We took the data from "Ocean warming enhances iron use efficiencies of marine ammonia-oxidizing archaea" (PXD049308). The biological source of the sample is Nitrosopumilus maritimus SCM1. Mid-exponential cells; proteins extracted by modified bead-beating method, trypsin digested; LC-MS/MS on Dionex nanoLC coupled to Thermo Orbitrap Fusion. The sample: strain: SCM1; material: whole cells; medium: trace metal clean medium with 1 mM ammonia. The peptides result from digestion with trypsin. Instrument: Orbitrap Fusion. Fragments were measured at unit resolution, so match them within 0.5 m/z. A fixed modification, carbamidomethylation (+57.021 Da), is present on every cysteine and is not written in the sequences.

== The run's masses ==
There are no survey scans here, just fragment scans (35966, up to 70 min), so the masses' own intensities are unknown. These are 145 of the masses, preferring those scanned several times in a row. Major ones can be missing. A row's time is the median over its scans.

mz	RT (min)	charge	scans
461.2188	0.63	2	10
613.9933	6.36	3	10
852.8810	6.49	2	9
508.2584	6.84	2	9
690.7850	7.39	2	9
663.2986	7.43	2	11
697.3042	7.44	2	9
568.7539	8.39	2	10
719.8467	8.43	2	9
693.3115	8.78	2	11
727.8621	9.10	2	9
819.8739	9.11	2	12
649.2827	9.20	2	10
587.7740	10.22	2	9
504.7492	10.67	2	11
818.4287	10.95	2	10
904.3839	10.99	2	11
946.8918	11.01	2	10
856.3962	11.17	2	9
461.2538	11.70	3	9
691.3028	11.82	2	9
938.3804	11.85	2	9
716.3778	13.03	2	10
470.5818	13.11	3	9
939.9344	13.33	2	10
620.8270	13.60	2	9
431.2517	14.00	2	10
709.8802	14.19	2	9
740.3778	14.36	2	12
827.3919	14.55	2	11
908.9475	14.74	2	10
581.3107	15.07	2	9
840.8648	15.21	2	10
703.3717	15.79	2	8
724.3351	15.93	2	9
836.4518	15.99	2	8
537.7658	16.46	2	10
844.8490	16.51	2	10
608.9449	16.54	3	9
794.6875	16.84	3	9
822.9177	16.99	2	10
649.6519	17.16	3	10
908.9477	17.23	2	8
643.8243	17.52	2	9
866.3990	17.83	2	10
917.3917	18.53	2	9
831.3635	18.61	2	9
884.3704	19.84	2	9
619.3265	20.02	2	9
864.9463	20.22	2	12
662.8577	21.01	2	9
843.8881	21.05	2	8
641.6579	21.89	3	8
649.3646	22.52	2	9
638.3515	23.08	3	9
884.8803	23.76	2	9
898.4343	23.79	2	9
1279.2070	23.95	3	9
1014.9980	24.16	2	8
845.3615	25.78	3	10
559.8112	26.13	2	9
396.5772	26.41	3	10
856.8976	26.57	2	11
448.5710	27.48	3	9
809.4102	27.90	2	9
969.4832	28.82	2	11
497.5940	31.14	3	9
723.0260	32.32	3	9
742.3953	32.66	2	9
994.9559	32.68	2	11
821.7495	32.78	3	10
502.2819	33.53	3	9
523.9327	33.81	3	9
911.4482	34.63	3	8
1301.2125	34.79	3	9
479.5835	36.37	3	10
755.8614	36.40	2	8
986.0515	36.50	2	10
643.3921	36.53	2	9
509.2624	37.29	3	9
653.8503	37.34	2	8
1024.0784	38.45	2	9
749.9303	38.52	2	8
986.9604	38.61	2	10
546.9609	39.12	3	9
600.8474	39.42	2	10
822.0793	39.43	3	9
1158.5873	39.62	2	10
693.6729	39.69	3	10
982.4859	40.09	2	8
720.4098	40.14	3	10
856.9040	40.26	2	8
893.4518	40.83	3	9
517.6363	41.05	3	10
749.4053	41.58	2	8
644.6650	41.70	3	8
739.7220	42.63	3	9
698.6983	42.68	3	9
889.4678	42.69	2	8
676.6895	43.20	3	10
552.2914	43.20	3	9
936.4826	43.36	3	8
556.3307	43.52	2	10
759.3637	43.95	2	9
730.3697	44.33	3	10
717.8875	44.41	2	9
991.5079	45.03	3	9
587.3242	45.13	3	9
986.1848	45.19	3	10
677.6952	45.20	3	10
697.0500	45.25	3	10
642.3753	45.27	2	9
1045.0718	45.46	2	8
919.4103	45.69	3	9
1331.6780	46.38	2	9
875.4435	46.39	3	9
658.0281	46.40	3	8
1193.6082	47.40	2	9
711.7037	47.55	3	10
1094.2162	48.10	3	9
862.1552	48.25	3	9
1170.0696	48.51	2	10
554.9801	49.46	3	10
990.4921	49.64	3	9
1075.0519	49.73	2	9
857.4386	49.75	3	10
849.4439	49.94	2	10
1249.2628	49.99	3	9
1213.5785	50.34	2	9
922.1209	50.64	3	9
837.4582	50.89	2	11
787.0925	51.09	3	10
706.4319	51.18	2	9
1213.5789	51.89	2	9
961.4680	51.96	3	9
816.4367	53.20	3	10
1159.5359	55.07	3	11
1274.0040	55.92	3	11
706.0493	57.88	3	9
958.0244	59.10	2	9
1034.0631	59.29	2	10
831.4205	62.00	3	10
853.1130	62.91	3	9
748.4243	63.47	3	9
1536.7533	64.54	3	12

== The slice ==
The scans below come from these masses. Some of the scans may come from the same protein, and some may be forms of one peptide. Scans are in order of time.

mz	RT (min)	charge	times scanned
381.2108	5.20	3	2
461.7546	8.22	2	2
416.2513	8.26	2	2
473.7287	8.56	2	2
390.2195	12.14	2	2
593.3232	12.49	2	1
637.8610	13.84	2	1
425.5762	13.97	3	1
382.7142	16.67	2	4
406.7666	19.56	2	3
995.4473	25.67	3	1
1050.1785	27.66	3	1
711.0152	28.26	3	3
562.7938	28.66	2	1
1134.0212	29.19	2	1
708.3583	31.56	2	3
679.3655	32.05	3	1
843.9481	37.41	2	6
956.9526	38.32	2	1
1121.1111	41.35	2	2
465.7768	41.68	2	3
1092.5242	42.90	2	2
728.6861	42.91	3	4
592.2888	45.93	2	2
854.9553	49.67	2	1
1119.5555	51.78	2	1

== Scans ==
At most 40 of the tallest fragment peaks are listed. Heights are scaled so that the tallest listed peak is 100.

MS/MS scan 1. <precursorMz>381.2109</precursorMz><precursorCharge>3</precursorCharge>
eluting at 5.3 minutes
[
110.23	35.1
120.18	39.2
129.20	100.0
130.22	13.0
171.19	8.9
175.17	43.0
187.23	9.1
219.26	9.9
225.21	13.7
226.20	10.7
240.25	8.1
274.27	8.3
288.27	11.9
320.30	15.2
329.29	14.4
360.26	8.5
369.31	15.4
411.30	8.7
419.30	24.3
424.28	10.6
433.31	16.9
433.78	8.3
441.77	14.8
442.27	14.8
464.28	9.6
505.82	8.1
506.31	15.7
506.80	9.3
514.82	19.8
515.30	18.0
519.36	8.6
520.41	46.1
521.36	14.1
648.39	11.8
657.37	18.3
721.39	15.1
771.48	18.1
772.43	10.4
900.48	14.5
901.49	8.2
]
Putative IDs: {"LKENHTMIR": "very high, 99%"}
Peak assignments: 110.23 = H immonium; 175.17 = y1; 225.21 = b2-NH3; 288.27 = y2; 320.30 = y5-H2O++; 329.29 = y5++; 419.30 = y3; 441.77 = y7-H2O++; 505.82 = y8-H2O++; 514.82 = y8++; 520.41 = y4; 521.36 = y4 iso1; 657.37 = y5; 771.48 = y6; 772.43 = y6 iso1; 900.48 = y7; 901.49 = y7 iso1

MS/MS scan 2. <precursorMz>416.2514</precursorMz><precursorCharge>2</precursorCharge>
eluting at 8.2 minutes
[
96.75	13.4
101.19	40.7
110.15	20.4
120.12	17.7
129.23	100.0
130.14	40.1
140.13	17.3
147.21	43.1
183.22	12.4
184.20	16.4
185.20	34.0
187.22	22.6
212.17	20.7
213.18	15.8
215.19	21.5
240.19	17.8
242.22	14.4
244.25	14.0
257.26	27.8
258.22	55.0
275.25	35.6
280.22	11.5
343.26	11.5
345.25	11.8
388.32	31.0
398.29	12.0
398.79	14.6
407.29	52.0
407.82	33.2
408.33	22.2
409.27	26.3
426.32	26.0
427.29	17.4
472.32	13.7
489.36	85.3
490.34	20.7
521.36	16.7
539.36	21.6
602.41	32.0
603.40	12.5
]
Putative IDs: {"QTITLQK": "very high, 99%"}
Peak assignments: 101.19 = a1; 129.23 = y1-H2O; 147.21 = y1; 212.17 = b2-H2O; 257.26 = y2-H2O; 258.22 = y2-NH3; 275.25 = y2; 343.26 = b3; 388.32 = y3; 407.29 = parent-H2O++; 426.32 = b4-H2O; 472.32 = y4-NH3; 489.36 = y4; 490.34 = y4 iso1; 539.36 = b5-H2O; 602.41 = y5; 603.40 = y5 iso1

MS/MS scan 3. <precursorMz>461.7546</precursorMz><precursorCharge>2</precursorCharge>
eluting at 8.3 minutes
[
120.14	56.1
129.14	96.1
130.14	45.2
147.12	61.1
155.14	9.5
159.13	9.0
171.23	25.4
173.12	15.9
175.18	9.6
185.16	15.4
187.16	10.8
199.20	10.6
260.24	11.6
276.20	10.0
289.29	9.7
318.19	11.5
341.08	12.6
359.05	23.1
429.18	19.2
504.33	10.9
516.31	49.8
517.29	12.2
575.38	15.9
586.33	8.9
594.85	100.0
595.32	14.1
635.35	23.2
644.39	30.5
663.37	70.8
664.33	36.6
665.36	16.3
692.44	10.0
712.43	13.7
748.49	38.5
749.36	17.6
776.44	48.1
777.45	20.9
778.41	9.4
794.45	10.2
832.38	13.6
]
Putative IDs: {"TREEFLK": "very high, 98%"}
Peak assignments: 120.14 = F immonium; 129.14 = y1-H2O; 147.12 = y1; 260.24 = y2; 516.31 = b4; 517.29 = b4 iso1; 635.35 = a5; 663.37 = b5; 664.33 = b5 iso1; 665.36 = y5; 776.44 = b6; 777.45 = b6 iso1

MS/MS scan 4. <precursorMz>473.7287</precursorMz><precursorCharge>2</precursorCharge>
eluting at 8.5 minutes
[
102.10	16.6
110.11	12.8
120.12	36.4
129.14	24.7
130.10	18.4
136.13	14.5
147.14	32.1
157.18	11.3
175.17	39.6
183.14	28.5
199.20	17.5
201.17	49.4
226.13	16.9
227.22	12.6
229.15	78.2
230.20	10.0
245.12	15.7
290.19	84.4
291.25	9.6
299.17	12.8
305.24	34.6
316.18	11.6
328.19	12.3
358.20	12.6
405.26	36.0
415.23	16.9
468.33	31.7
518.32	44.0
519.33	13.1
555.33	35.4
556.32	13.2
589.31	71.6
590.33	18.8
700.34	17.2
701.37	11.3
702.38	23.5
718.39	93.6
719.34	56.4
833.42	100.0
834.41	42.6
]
Putative IDs: {"LDEALDDR": "very high, 99%"}
Peak assignments: 157.18 = y1-H2O; 175.17 = y1; 201.17 = a2; 229.15 = b2; 290.19 = y2; 358.20 = b3; 405.26 = y3; 518.32 = y4; 519.33 = y4 iso1; 589.31 = y5; 590.33 = y5 iso1; 700.34 = y6-H2O; 718.39 = y6; 719.34 = y6 iso1; 833.42 = y7; 834.41 = y7 iso1

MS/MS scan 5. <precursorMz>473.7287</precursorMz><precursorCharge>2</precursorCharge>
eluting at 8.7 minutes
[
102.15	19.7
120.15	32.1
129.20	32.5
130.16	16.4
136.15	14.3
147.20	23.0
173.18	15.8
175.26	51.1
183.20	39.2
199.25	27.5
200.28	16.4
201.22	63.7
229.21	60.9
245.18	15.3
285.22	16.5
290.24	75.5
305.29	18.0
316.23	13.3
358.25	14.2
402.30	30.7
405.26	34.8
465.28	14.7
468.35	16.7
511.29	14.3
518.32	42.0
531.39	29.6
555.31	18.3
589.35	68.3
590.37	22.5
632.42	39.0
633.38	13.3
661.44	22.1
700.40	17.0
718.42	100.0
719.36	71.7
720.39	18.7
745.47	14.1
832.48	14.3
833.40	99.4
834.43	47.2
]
Same precursor as scan 4 and at about the same time. Recurring here: scan 4's b3, y1, y2, y3, y4, y5, y6 and y7.
Putative IDs: {"LDEALDDR": "very high, 99%"}
Peak assignments: 175.26 = y1; 201.22 = a2; 229.21 = b2; 290.24 = y2; 358.25 = b3; 405.26 = y3; 518.32 = y4; 589.35 = y5; 590.37 = y5 iso1; 700.40 = y6-H2O; 718.42 = y6; 833.40 = y7; 834.43 = y7 iso1

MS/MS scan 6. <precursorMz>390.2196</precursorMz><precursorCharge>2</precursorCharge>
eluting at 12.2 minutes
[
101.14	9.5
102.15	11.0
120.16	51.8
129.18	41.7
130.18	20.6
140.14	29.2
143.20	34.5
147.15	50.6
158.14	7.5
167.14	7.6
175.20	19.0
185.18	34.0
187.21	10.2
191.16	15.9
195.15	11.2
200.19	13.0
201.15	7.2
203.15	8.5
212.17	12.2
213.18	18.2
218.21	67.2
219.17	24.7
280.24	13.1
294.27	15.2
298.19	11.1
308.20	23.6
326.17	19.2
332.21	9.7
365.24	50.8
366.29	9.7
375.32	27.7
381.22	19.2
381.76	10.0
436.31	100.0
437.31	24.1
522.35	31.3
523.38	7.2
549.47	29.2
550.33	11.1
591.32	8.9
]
Putative IDs: {"ETIAFAK": "very high, 99%"}
Peak assignments: 102.15 = a1; 120.16 = F immonium; 129.18 = y1-H2O; 147.15 = y1; 200.19 = y2-H2O; 203.15 = a2; 213.18 = b2-H2O; 218.21 = y2; 326.17 = b3-H2O; 365.24 = y3; 366.29 = y3 iso1; 381.22 = parent-H2O++; 436.31 = y4; 437.31 = y4 iso1; 549.47 = y5; 550.33 = y5 iso1

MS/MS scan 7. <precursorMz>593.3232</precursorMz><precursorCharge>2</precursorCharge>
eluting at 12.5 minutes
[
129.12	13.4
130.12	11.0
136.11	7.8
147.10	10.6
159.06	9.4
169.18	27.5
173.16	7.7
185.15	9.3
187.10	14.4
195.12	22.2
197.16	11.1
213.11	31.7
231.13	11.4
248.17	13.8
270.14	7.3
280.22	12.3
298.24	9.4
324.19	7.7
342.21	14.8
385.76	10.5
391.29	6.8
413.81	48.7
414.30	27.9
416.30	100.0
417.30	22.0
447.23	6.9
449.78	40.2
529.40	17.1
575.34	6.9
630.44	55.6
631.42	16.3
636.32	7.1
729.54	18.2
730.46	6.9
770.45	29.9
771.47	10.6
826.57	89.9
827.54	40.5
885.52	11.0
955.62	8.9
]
Putative IDs: {"ETEPVTIPATK": "very high, 99%"}
Peak assignments: 129.12 = y1-H2O; 147.10 = y1; 213.11 = b2-H2O; 231.13 = b2; 248.17 = y2; 342.21 = b3-H2O; 413.81 = y8++; 416.30 = y4; 417.30 = y4 iso1; 529.40 = y5; 630.44 = y6; 631.42 = y6 iso1; 729.54 = y7; 730.46 = y7 iso1; 770.45 = b7; 771.47 = b7 iso1; 826.57 = y8; 827.54 = y8 iso1; 955.62 = y9

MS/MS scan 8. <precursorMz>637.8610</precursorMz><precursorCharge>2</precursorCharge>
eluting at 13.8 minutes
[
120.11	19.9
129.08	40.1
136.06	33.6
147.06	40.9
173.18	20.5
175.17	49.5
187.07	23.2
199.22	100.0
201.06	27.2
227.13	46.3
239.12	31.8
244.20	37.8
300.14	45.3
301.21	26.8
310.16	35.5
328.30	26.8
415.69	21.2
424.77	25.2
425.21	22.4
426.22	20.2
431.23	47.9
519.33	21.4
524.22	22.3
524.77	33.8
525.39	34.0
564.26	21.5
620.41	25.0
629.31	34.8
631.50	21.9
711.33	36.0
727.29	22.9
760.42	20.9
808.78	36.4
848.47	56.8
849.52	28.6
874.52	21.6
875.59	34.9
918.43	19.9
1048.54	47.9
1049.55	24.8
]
Putative IDs: {"IITVHSSLYNK": "very high, 99%"}
Peak assignments: 129.08 = y1-H2O; 136.06 = Y immonium; 147.06 = y1; 199.22 = a2; 227.13 = b2; 300.14 = a3; 310.16 = b3-H2O; 328.30 = b3; 415.69 = y7-H2O++; 424.77 = y7++; 519.33 = y4-H2O; 524.77 = y9++; 564.26 = b5; 629.31 = parent-H2O++; 711.33 = y6; 848.47 = y7; 849.52 = y7 iso1; 1048.54 = y9; 1049.55 = y9 iso1

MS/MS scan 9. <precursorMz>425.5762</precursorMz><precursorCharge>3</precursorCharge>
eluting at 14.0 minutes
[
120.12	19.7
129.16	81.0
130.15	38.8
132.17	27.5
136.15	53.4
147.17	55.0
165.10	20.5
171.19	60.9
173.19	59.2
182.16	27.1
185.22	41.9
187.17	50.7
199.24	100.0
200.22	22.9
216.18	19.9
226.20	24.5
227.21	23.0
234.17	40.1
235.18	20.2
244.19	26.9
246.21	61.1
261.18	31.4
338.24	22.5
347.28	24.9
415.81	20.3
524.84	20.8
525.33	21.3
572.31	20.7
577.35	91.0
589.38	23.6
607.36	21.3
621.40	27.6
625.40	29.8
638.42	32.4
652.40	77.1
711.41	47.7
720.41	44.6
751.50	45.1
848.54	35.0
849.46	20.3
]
Same neutral mass as scan 8, in a different charge state and at about the same time. Shared peaks include scan 8's y1, y6, y7 and y9++.
Putative IDs: {"IITVHSSLYNK": "very high, 99%"}
Peak assignments: 129.16 = y1-H2O; 136.15 = Y immonium; 147.17 = y1; 199.24 = a2; 244.19 = y2-NH3; 261.18 = y2; 347.28 = y6-H2O++; 415.81 = y7-H2O++; 524.84 = y9++; 572.31 = y10-H2O++; 607.36 = y5-NH3; 711.41 = y6; 848.54 = y7; 849.46 = y7 iso1

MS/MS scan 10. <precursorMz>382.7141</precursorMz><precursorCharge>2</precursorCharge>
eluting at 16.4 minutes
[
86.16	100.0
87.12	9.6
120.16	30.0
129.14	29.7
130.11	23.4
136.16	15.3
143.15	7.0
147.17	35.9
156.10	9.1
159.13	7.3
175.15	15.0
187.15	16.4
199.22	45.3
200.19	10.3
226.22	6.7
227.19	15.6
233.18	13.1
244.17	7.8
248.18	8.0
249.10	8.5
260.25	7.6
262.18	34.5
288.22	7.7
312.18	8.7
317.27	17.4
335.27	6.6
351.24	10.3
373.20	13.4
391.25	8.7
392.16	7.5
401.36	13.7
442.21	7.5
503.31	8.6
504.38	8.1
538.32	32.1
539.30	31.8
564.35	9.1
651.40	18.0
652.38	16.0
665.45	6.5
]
Putative IDs: {"KGMVAMK": "low, 40%", "something else": "low, 60%"}
Peak assignments: 129.14 = y1-H2O; 147.17 = y1; 244.17 = b5++; 260.25 = y2-H2O; 317.27 = b3

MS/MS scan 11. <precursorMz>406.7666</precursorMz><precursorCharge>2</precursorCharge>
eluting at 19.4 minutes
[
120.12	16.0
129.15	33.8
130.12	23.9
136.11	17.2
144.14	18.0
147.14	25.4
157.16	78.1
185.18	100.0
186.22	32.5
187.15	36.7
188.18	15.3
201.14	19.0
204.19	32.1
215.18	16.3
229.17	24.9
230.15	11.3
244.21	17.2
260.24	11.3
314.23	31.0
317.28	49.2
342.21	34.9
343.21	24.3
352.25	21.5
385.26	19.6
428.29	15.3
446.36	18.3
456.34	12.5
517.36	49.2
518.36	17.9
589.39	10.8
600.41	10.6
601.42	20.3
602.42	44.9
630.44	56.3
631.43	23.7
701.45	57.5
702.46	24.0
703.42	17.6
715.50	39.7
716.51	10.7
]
Putative IDs: {"TLIGLAPK": "high, 90%"}
Peak assignments: 129.15 = y1-H2O; 147.14 = y1; 187.15 = a2; 215.18 = b2; 244.21 = y2; 385.26 = b4; 428.29 = y4

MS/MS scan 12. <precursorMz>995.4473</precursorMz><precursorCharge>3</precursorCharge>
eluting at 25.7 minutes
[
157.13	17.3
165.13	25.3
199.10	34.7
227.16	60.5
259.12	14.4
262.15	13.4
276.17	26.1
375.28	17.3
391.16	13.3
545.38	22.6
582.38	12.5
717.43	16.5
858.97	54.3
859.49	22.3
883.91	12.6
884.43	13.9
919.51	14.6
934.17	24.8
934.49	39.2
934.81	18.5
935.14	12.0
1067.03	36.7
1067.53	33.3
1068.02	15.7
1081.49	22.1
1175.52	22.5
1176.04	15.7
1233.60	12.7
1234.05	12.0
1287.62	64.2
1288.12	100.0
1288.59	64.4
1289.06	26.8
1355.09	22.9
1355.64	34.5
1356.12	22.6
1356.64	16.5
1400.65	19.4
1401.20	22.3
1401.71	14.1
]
Putative IDs: {"ALPEPEVQKPEPTSADDVDDDMDDLDK": "high, 90%"}
Peak assignments: 157.13 = a2; 262.15 = y2; 375.28 = y3; 545.38 = b10++; 858.97 = y23+++; 883.91 = y16++; 934.49 = y25+++; 1067.53 = b20++; 1081.49 = y9; 1287.62 = y23++; 1400.65 = y25++

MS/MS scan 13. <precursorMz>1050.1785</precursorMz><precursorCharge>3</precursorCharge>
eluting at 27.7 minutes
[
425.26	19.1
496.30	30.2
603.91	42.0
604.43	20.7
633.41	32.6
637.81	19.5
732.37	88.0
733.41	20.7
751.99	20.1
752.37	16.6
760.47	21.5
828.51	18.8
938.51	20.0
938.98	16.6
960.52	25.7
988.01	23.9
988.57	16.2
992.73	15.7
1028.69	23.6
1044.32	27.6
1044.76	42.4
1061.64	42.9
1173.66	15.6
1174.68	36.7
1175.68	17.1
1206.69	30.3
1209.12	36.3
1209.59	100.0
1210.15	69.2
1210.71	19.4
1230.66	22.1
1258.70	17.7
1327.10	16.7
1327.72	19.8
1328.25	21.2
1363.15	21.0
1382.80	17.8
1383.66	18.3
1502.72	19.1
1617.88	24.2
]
Putative IDs: {"SSIHAHVPGCIDVESGDNVLTAECRPISK": "high, 90%"}
Peak assignments: 425.26 = b4; 496.30 = b5; 633.41 = b6; 637.81 = b12++; 732.37 = b7; 733.41 = b7 iso1; 751.99 = b14++ or y13++; 760.47 = y6; 960.52 = y8; 988.01 = b19++; 1044.76 = b20++; 1061.64 = y9; 1174.68 = y10; 1175.68 = y10 iso1; 1209.12 = y22++; 1258.70 = y23++; 1327.10 = y24++; 1363.15 = y25++; 1502.72 = b14 or y13

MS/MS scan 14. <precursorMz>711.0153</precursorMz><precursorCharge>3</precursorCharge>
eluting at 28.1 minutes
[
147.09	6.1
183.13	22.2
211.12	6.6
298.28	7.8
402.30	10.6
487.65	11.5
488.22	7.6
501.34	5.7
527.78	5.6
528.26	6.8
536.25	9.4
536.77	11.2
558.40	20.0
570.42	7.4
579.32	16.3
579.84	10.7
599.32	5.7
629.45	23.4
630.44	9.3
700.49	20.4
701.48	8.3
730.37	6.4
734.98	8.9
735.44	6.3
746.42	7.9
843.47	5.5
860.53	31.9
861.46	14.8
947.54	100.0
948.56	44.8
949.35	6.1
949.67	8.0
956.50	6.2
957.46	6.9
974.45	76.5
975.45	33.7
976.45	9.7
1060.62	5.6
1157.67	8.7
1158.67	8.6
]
Putative IDs: {"GEHSSTFGGNPISCAAGVAALK": "very high, 99%"}
Peak assignments: 147.09 = y1; 402.30 = y4; 487.65 = b10++; 501.34 = y5; 536.25 = b11++; 558.40 = y6; 570.42 = y12-H2O++; 579.32 = y12++; 599.32 = b6; 629.45 = y7; 630.44 = y7 iso1; 700.49 = y8; 701.48 = y8 iso1; 746.42 = b7; 843.47 = y9-NH3; 860.53 = y9; 861.46 = y9 iso1; 947.54 = y10; 948.56 = y10 iso1; 956.50 = b10-H2O; 957.46 = b10-NH3; 974.45 = b10; 975.45 = b10 iso1; 1060.62 = y11; 1157.67 = y12

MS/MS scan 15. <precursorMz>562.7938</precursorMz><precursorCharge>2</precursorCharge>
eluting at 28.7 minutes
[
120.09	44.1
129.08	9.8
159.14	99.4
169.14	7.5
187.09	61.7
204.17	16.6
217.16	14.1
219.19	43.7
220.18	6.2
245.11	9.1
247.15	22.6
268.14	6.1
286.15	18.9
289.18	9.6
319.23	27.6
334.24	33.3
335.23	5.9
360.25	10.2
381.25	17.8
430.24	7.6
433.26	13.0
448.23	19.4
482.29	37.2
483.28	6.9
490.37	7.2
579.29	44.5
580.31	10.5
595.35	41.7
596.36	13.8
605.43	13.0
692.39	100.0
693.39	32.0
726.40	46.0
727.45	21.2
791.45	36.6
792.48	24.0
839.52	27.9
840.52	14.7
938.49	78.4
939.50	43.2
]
Putative IDs: {"EGVLMLYSGR": "very high, 99%"}
Peak assignments: 159.14 = a2; 169.14 = b2-H2O; 187.09 = b2; 268.14 = b3-H2O; 286.15 = b3; 289.18 = y5-H2O++; 319.23 = y3; 381.25 = b4-H2O; 482.29 = y4; 483.28 = y4 iso1; 595.35 = y5; 596.36 = y5 iso1; 726.40 = y6; 727.45 = y6 iso1; 839.52 = y7; 840.52 = y7 iso1; 938.49 = y8; 939.50 = y8 iso1

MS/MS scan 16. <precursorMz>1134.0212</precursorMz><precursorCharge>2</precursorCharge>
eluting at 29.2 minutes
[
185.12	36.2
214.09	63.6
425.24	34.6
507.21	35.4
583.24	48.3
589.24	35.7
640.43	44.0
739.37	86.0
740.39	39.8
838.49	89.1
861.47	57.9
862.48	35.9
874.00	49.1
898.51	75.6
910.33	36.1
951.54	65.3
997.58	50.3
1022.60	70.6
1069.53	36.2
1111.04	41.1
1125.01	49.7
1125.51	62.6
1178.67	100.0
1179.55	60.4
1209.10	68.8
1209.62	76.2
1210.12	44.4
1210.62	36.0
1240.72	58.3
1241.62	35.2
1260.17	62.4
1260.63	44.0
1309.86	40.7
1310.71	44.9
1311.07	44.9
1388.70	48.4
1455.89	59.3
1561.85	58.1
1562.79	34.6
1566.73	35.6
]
Putative IDs: {"EYIDCMGGYGVALVGHQNQR": "high, 90%"}
Peak assignments: 739.37 = y6; 740.39 = y6 iso1; 838.49 = y7; 874.00 = y16++; 951.54 = y8; 1022.60 = y9; 1069.53 = y19++; 1125.01 = parent-H2O++; 1178.67 = y11; 1179.55 = y11 iso1; 1455.89 = y14

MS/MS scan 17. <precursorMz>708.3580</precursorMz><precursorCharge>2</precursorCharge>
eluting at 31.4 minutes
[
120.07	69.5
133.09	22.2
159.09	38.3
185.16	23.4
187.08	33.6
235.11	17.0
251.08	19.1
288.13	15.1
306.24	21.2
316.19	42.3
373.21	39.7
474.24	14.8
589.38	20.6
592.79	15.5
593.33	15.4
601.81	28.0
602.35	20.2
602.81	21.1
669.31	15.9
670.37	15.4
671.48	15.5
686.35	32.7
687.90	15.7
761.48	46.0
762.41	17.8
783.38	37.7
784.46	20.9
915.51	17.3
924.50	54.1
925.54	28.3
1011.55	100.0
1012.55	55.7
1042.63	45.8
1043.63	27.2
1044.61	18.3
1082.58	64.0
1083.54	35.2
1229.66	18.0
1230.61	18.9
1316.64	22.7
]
Putative IDs: {"VSFASYGDIESLK": "very high, 99%"}
Peak assignments: 120.07 = F immonium; 159.09 = a2; 187.08 = b2; 306.24 = a3; 316.19 = b3-H2O; 474.24 = b5-H2O; 589.38 = y5; 761.48 = y7; 762.41 = y7 iso1; 924.50 = y8; 925.54 = y8 iso1; 1011.55 = y9; 1012.55 = y9 iso1; 1082.58 = y10; 1083.54 = y10 iso1; 1229.66 = y11; 1316.64 = y12

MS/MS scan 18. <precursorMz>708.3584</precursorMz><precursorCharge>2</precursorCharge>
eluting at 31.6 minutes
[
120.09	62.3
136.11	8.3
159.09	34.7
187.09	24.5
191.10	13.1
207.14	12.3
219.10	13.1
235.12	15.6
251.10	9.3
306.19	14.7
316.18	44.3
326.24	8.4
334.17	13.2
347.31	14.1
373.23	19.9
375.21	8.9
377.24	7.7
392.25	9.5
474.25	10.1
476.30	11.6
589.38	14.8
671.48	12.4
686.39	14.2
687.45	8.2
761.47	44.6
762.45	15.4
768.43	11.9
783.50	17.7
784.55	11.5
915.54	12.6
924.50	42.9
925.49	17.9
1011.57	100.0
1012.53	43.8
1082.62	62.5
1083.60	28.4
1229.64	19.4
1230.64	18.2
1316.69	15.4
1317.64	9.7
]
The same precursor as scan 17 and at about the same time. Recurring here: that scan's b2, y5, y7, y8, y9, y10, y11 and y12.
Putative IDs: {"VSFASYGDIESLK": "very high, 99%"}
Peak assignments: 120.09 = F immonium; 136.11 = Y immonium; 159.09 = a2; 187.09 = b2; 306.19 = a3; 316.18 = b3-H2O; 334.17 = b3; 347.31 = y3; 377.24 = a4; 474.25 = b5-H2O; 476.30 = y4; 589.38 = y5; 686.39 = y6-H2O; 687.45 = y6-H2O iso1; 761.47 = y7; 762.45 = y7 iso1; 924.50 = y8; 925.49 = y8 iso1; 1011.57 = y9; 1012.53 = y9 iso1; 1082.62 = y10; 1083.60 = y10 iso1; 1229.64 = y11; 1230.64 = y11 iso1; 1316.69 = y12; 1317.64 = y12 iso1

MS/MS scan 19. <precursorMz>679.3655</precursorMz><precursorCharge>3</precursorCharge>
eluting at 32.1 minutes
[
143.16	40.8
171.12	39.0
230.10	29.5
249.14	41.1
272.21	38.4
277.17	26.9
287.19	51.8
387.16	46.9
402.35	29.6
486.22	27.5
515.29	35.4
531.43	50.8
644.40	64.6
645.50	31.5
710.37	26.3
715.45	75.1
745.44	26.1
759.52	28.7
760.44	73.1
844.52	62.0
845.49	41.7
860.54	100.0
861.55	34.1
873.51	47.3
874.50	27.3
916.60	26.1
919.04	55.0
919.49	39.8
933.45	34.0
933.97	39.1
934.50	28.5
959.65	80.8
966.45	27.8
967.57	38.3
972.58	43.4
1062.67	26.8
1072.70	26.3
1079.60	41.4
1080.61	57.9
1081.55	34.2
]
Putative IDs: {"GLTQVHLNNSGAEAIEAAIK": "high, 90%"}
Peak assignments: 143.16 = a2; 171.12 = b2; 272.21 = b3; 402.35 = y4; 531.43 = y5; 644.40 = y6; 645.50 = y6 iso1; 715.45 = y7; 844.52 = y8; 845.49 = y8 iso1; 933.97 = y18++; 972.58 = y10

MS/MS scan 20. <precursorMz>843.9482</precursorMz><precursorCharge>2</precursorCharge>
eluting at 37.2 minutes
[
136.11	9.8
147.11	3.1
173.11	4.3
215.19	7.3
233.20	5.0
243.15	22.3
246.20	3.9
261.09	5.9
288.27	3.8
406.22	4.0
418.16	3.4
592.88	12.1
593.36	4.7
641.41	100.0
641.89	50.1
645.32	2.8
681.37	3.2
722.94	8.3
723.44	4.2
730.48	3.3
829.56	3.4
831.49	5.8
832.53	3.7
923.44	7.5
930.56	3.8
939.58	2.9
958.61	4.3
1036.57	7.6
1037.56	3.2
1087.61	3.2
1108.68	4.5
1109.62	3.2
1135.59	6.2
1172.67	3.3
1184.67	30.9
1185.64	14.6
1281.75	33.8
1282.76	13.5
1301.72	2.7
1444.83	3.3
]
Putative IDs: {"LEYPPEEVELEIVK": "very high, 99%"}
Peak assignments: 136.11 = Y immonium; 147.11 = y1; 215.19 = a2; 243.15 = b2; 246.20 = y2; 406.22 = b3; 592.88 = y10++; 641.41 = y11++; 722.94 = y12++; 730.48 = y6; 829.56 = y7; 939.58 = b8-H2O; 958.61 = y8; 1087.61 = y9; 1184.67 = y10; 1185.64 = y10 iso1; 1281.75 = y11; 1282.76 = y11 iso1; 1444.83 = y12

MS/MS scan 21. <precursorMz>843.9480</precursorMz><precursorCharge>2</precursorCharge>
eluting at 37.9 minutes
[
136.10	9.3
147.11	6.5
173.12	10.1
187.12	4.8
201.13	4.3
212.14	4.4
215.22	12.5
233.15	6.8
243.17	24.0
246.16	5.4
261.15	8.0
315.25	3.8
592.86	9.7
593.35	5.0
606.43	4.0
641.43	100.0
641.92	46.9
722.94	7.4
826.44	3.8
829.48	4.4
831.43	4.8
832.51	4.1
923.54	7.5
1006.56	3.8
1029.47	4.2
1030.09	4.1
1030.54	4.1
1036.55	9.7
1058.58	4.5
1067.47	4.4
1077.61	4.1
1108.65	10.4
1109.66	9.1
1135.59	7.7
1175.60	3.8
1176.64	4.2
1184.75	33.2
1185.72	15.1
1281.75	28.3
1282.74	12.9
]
The same precursor as scan 20. Shared peaks include scan 20's y1, y2, y7, y10, y10++, y11, y11++ and y12++.
Putative IDs: {"LEYPPEEVELEIVK": "high, 90%"}
Peak assignments: 136.10 = Y immonium; 147.11 = y1; 215.22 = a2; 243.17 = b2; 246.16 = y2; 592.86 = y10++; 641.43 = y11++; 722.94 = y12++; 829.48 = y7; 1058.58 = a9; 1184.75 = y10; 1185.72 = y10 iso1; 1281.75 = y11; 1282.74 = y11 iso1

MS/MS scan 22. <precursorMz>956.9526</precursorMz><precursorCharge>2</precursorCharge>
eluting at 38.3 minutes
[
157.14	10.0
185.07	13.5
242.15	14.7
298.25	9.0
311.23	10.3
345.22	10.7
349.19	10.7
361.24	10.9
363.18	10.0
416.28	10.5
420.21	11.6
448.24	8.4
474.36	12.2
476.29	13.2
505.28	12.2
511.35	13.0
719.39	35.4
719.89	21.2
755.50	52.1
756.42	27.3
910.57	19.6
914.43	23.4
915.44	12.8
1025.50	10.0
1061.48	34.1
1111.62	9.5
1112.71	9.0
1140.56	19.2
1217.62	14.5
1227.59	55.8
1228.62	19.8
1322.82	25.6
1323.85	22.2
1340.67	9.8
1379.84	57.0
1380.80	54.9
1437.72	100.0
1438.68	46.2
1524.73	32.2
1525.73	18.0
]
Putative IDs: {"ALGFSPISDDSSFDEIGR": "very high, 99%"}
Peak assignments: 157.14 = y1-H2O or a2; 185.07 = b2; 242.15 = b3; 345.22 = y3; 361.24 = a4; 448.24 = a5; 474.36 = y4; 476.29 = b5; 719.39 = y13++ or y6-NH3; 755.50 = b8-H2O; 756.42 = b8-H2O iso1; 910.57 = y8; 1025.50 = y9; 1140.56 = y10; 1227.59 = y11; 1228.62 = y11 iso1; 1340.67 = y12; 1437.72 = y13; 1438.68 = y13 iso1; 1524.73 = y14; 1525.73 = y14 iso1

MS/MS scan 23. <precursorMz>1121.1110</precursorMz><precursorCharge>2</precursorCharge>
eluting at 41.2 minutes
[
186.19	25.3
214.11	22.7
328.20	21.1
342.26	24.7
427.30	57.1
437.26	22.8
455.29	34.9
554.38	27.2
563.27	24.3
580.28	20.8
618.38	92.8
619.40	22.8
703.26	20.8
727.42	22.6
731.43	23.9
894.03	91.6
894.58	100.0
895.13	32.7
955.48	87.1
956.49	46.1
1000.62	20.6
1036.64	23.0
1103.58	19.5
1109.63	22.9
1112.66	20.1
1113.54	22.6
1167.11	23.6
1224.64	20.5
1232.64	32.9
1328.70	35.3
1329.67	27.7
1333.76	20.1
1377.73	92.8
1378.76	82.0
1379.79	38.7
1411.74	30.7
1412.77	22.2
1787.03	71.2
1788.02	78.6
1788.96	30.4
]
Putative IDs: {"GIAGGVPMGATLVRPDILASMSK": "low, 60%", "something else": "low, 40%"}
Peak assignments: 214.11 = a3; 328.20 = a5; 427.30 = a6; 437.26 = b6-H2O; 455.29 = b6; 731.43 = y7-H2O; 894.03 = y17++; 1000.62 = y20++; 1377.73 = b15; 1378.76 = b15 iso1; 1787.03 = y17; 1788.02 = y17 iso1

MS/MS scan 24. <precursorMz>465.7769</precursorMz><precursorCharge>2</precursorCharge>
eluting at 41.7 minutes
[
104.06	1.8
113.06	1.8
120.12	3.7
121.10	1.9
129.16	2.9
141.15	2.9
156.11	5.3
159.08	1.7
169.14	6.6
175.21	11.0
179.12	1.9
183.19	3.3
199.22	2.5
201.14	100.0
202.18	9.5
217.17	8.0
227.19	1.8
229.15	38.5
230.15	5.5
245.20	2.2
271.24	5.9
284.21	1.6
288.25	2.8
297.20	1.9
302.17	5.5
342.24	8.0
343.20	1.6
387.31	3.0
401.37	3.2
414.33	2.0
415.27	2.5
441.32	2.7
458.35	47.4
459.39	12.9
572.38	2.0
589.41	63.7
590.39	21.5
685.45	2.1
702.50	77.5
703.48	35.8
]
Putative IDs: {"DILMGLIR": "very high, 99%"}
Peak assignments: 104.06 = M immonium; 175.21 = y1; 201.14 = a2; 229.15 = b2; 271.24 = y2-NH3; 288.25 = y2; 342.24 = b3; 401.37 = y3; 441.32 = y4-NH3; 458.35 = y4; 459.39 = y4 iso1; 589.41 = y5; 590.39 = y5 iso1; 685.45 = y6-NH3; 702.50 = y6; 703.48 = y6 iso1

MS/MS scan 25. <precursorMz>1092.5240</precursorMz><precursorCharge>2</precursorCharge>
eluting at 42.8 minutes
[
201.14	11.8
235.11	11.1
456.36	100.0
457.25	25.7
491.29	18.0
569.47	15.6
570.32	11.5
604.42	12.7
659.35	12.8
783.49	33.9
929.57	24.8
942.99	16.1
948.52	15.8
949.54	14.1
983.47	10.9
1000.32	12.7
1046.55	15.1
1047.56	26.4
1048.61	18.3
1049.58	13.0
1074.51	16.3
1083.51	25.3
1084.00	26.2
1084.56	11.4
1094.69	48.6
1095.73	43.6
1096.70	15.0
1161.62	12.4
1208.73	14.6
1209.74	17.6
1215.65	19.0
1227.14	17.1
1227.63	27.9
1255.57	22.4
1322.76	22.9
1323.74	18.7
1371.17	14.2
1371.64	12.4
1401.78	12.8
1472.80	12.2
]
Putative IDs: {"LWACDHWNTAPDILCLAK": "very high, 99%"}
Peak assignments: 201.14 = y2-NH3; 491.29 = y4; 604.42 = y5; 783.49 = b6; 929.57 = y8; 942.99 = y16++; 1083.51 = b8; 1215.65 = y11; 1255.57 = b10; 1401.78 = y12

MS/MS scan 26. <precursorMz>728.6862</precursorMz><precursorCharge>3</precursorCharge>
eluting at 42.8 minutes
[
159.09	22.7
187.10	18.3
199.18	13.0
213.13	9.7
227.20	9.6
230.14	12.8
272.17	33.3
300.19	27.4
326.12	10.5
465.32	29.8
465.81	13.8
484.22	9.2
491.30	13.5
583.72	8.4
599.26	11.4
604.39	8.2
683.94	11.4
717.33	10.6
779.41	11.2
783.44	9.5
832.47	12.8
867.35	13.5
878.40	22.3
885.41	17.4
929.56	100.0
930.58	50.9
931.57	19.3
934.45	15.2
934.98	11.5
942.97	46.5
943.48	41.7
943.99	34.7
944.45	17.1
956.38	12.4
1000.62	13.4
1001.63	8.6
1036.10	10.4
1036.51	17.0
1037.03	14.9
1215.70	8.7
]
Same neutral mass as scan 25, at another charge and at about the same time. The peaks in common include scan 25's b6, y4, y5, y8, y11 and y16++.
Putative IDs: {"LWACDHWNTAPDILCLAK": "very high, 99%"}
Peak assignments: 159.09 = W immonium; 272.17 = a2; 300.19 = b2; 465.32 = y8++; 491.30 = y4; 604.39 = y5; 717.33 = y6; 783.44 = b6; 832.47 = y7; 929.56 = y8; 930.58 = y8 iso1; 942.97 = y16++; 1000.62 = y9; 1001.63 = y9 iso1; 1036.10 = y17++; 1215.70 = y11

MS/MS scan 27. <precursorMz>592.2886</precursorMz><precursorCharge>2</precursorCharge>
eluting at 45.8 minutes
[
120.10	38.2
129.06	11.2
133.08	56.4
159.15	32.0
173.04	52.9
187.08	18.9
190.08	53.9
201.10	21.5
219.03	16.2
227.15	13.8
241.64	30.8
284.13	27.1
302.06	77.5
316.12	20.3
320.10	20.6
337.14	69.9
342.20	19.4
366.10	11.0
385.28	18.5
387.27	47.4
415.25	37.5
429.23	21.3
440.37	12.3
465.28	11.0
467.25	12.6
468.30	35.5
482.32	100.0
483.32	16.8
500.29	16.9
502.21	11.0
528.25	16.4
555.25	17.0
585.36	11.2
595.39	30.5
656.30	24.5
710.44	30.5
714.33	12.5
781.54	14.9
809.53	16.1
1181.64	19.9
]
Putative IDs: {"VSDIITSMFGN": "very high, 99%"}
Peak assignments: 120.10 = F immonium; 133.08 = y1; 159.15 = a2; 173.04 = y2-NH3; 187.08 = b2; 190.08 = y2; 284.13 = b3-H2O; 302.06 = b3; 320.10 = y3-NH3; 337.14 = y3; 387.27 = a4; 415.25 = b4; 468.30 = y4; 500.29 = a5; 528.25 = b5; 555.25 = y5; 656.30 = y6

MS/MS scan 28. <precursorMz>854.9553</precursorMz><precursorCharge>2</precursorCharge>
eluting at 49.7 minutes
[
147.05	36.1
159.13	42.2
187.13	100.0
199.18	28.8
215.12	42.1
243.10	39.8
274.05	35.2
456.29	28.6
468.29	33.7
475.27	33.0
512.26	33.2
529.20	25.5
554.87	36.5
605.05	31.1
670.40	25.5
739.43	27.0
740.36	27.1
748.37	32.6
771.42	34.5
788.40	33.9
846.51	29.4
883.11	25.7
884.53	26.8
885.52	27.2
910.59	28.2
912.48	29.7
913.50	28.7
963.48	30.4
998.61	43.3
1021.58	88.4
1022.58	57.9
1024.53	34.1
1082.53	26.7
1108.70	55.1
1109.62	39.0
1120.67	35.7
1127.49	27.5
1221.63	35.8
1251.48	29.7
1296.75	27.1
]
Putative IDs: {"TLTDGTVSFDEGLLIK": "high, 90%"}
Peak assignments: 147.05 = y1; 187.13 = a2; 215.12 = b2; 670.40 = b7-H2O; 748.37 = y14++; 1021.58 = y9; 1022.58 = y9 iso1; 1120.67 = y10; 1221.63 = y11

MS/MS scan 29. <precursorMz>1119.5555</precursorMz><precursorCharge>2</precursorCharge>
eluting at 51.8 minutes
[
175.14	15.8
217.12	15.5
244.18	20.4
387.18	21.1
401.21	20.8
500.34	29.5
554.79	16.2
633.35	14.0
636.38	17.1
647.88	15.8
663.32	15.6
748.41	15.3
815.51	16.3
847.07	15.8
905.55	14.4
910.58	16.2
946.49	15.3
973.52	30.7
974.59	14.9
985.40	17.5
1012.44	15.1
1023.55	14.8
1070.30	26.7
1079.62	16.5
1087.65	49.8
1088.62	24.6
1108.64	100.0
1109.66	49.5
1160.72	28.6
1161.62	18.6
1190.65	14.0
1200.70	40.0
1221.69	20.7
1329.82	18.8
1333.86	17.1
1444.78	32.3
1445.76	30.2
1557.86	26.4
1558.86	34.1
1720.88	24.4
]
Putative IDs: {"EGSMLYLDEINSAEADVLLR": "very high, 99%"}
Peak assignments: 175.14 = y1; 387.18 = b4-H2O; 401.21 = y3; 500.34 = y4 or b5-H2O; 663.32 = b6-H2O; 815.51 = y7; 973.52 = y9; 974.59 = y9 iso1; 1087.65 = y10; 1088.62 = y10 iso1; 1200.70 = y11; 1329.82 = y12; 1444.78 = y13; 1445.76 = y13 iso1; 1557.86 = y14; 1720.88 = y15

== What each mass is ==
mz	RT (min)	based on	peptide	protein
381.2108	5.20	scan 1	LKENHTMIR	lysJ
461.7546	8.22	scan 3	TREEFLK	lysJ
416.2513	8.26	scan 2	QTITLQK	rps17
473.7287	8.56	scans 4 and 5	LDEALDDR	ATPase associated with various cellular activities AAA_5 (A9A4V7)
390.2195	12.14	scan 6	ETIAFAK	ATPase associated with various cellular activities AAA_5 (A9A4V7)
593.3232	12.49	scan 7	ETEPVTIPATK	Uncharacterized protein (A9A2Y7)
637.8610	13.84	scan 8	IITVHSSLYNK	lysJ
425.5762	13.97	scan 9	IITVHSSLYNK	lysJ
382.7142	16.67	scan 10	KGMVAMK (only a guess)	lysJ, if the peptide is right
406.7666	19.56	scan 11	TLIGLAPK	lysJ
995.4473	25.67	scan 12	ALPEPEVQKPEPTSADDVDDDMDDLDK	Uncharacterized protein (A9A2Y7)
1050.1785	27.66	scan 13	SSIHAHVPGCIDVESGDNVLTAECRPISK	rps17
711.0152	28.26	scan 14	GEHSSTFGGNPISCAAGVAALK	lysJ
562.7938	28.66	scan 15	EGVLMLYSGR	lysJ
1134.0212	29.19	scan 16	EYIDCMGGYGVALVGHQNQR	lysJ
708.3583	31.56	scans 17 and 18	VSFASYGDIESLK	lysJ
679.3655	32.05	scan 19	GLTQVHLNNSGAEAIEAAIK	lysJ
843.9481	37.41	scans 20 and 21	LEYPPEEVELEIVK	ATPase associated with various cellular activities AAA_5 (A9A4V7)
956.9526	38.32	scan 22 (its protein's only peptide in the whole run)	ALGFSPISDDSSFDEIGR	CxxC-x17-CxxC domain-containing protein (A9A4T4) (rests on one peptide)
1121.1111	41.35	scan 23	GIAGGVPMGATLVRPDILASMSK (uncertain)	lysJ, if the peptide is right
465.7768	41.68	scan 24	DILMGLIR	lysJ
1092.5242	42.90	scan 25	LWACDHWNTAPDILCLAK	lysJ
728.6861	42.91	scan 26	LWACDHWNTAPDILCLAK	lysJ
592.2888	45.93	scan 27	VSDIITSMFGN	ATPase associated with various cellular activities AAA_5 (A9A4V7)
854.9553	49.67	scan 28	TLTDGTVSFDEGLLIK	ATPase associated with various cellular activities AAA_5 (A9A4V7)
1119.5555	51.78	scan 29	EGSMLYLDEINSAEADVLLR	ATPase associated with various cellular activities AAA_5 (A9A4V7)

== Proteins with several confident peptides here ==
- Scans 1, 3, 8, 9, 11, 14, 15, 16, 17, 18, 19, 24, 25 and 26: 11 peptides of Putative [LysW]-aminoadipate semialdehyde/glutamate semialdehyde transaminase (lysJ, A9A1K8). These scans cover residues 33-52, 64-109, 154-166, 224-241, 265-286, 311-319 and 338-355 of its 393 residues. Scans 10 and 23 may belong here too.
- Scans 2 and 13: 2 peptides of Small ribosomal subunit protein uS17 (rps17, A9A5I6). These scans cover residues 45-51 and 68-96 of its 107 residues.
- Scans 4, 5, 6, 20, 21, 27, 28 and 29: 6 peptides of ATPase associated with various cellular activities AAA_5 (Nmar_1515, A9A4V7). These scans cover residues 70-85, 89-116, 166-179, 217-223 and 254-264 of its 264 residues.
- Scans 7 and 12: 2 peptides of Uncharacterized protein (Nmar_0219, A9A2Y7). These scans cover residues 167-177 and 275-301 of its 319 residues.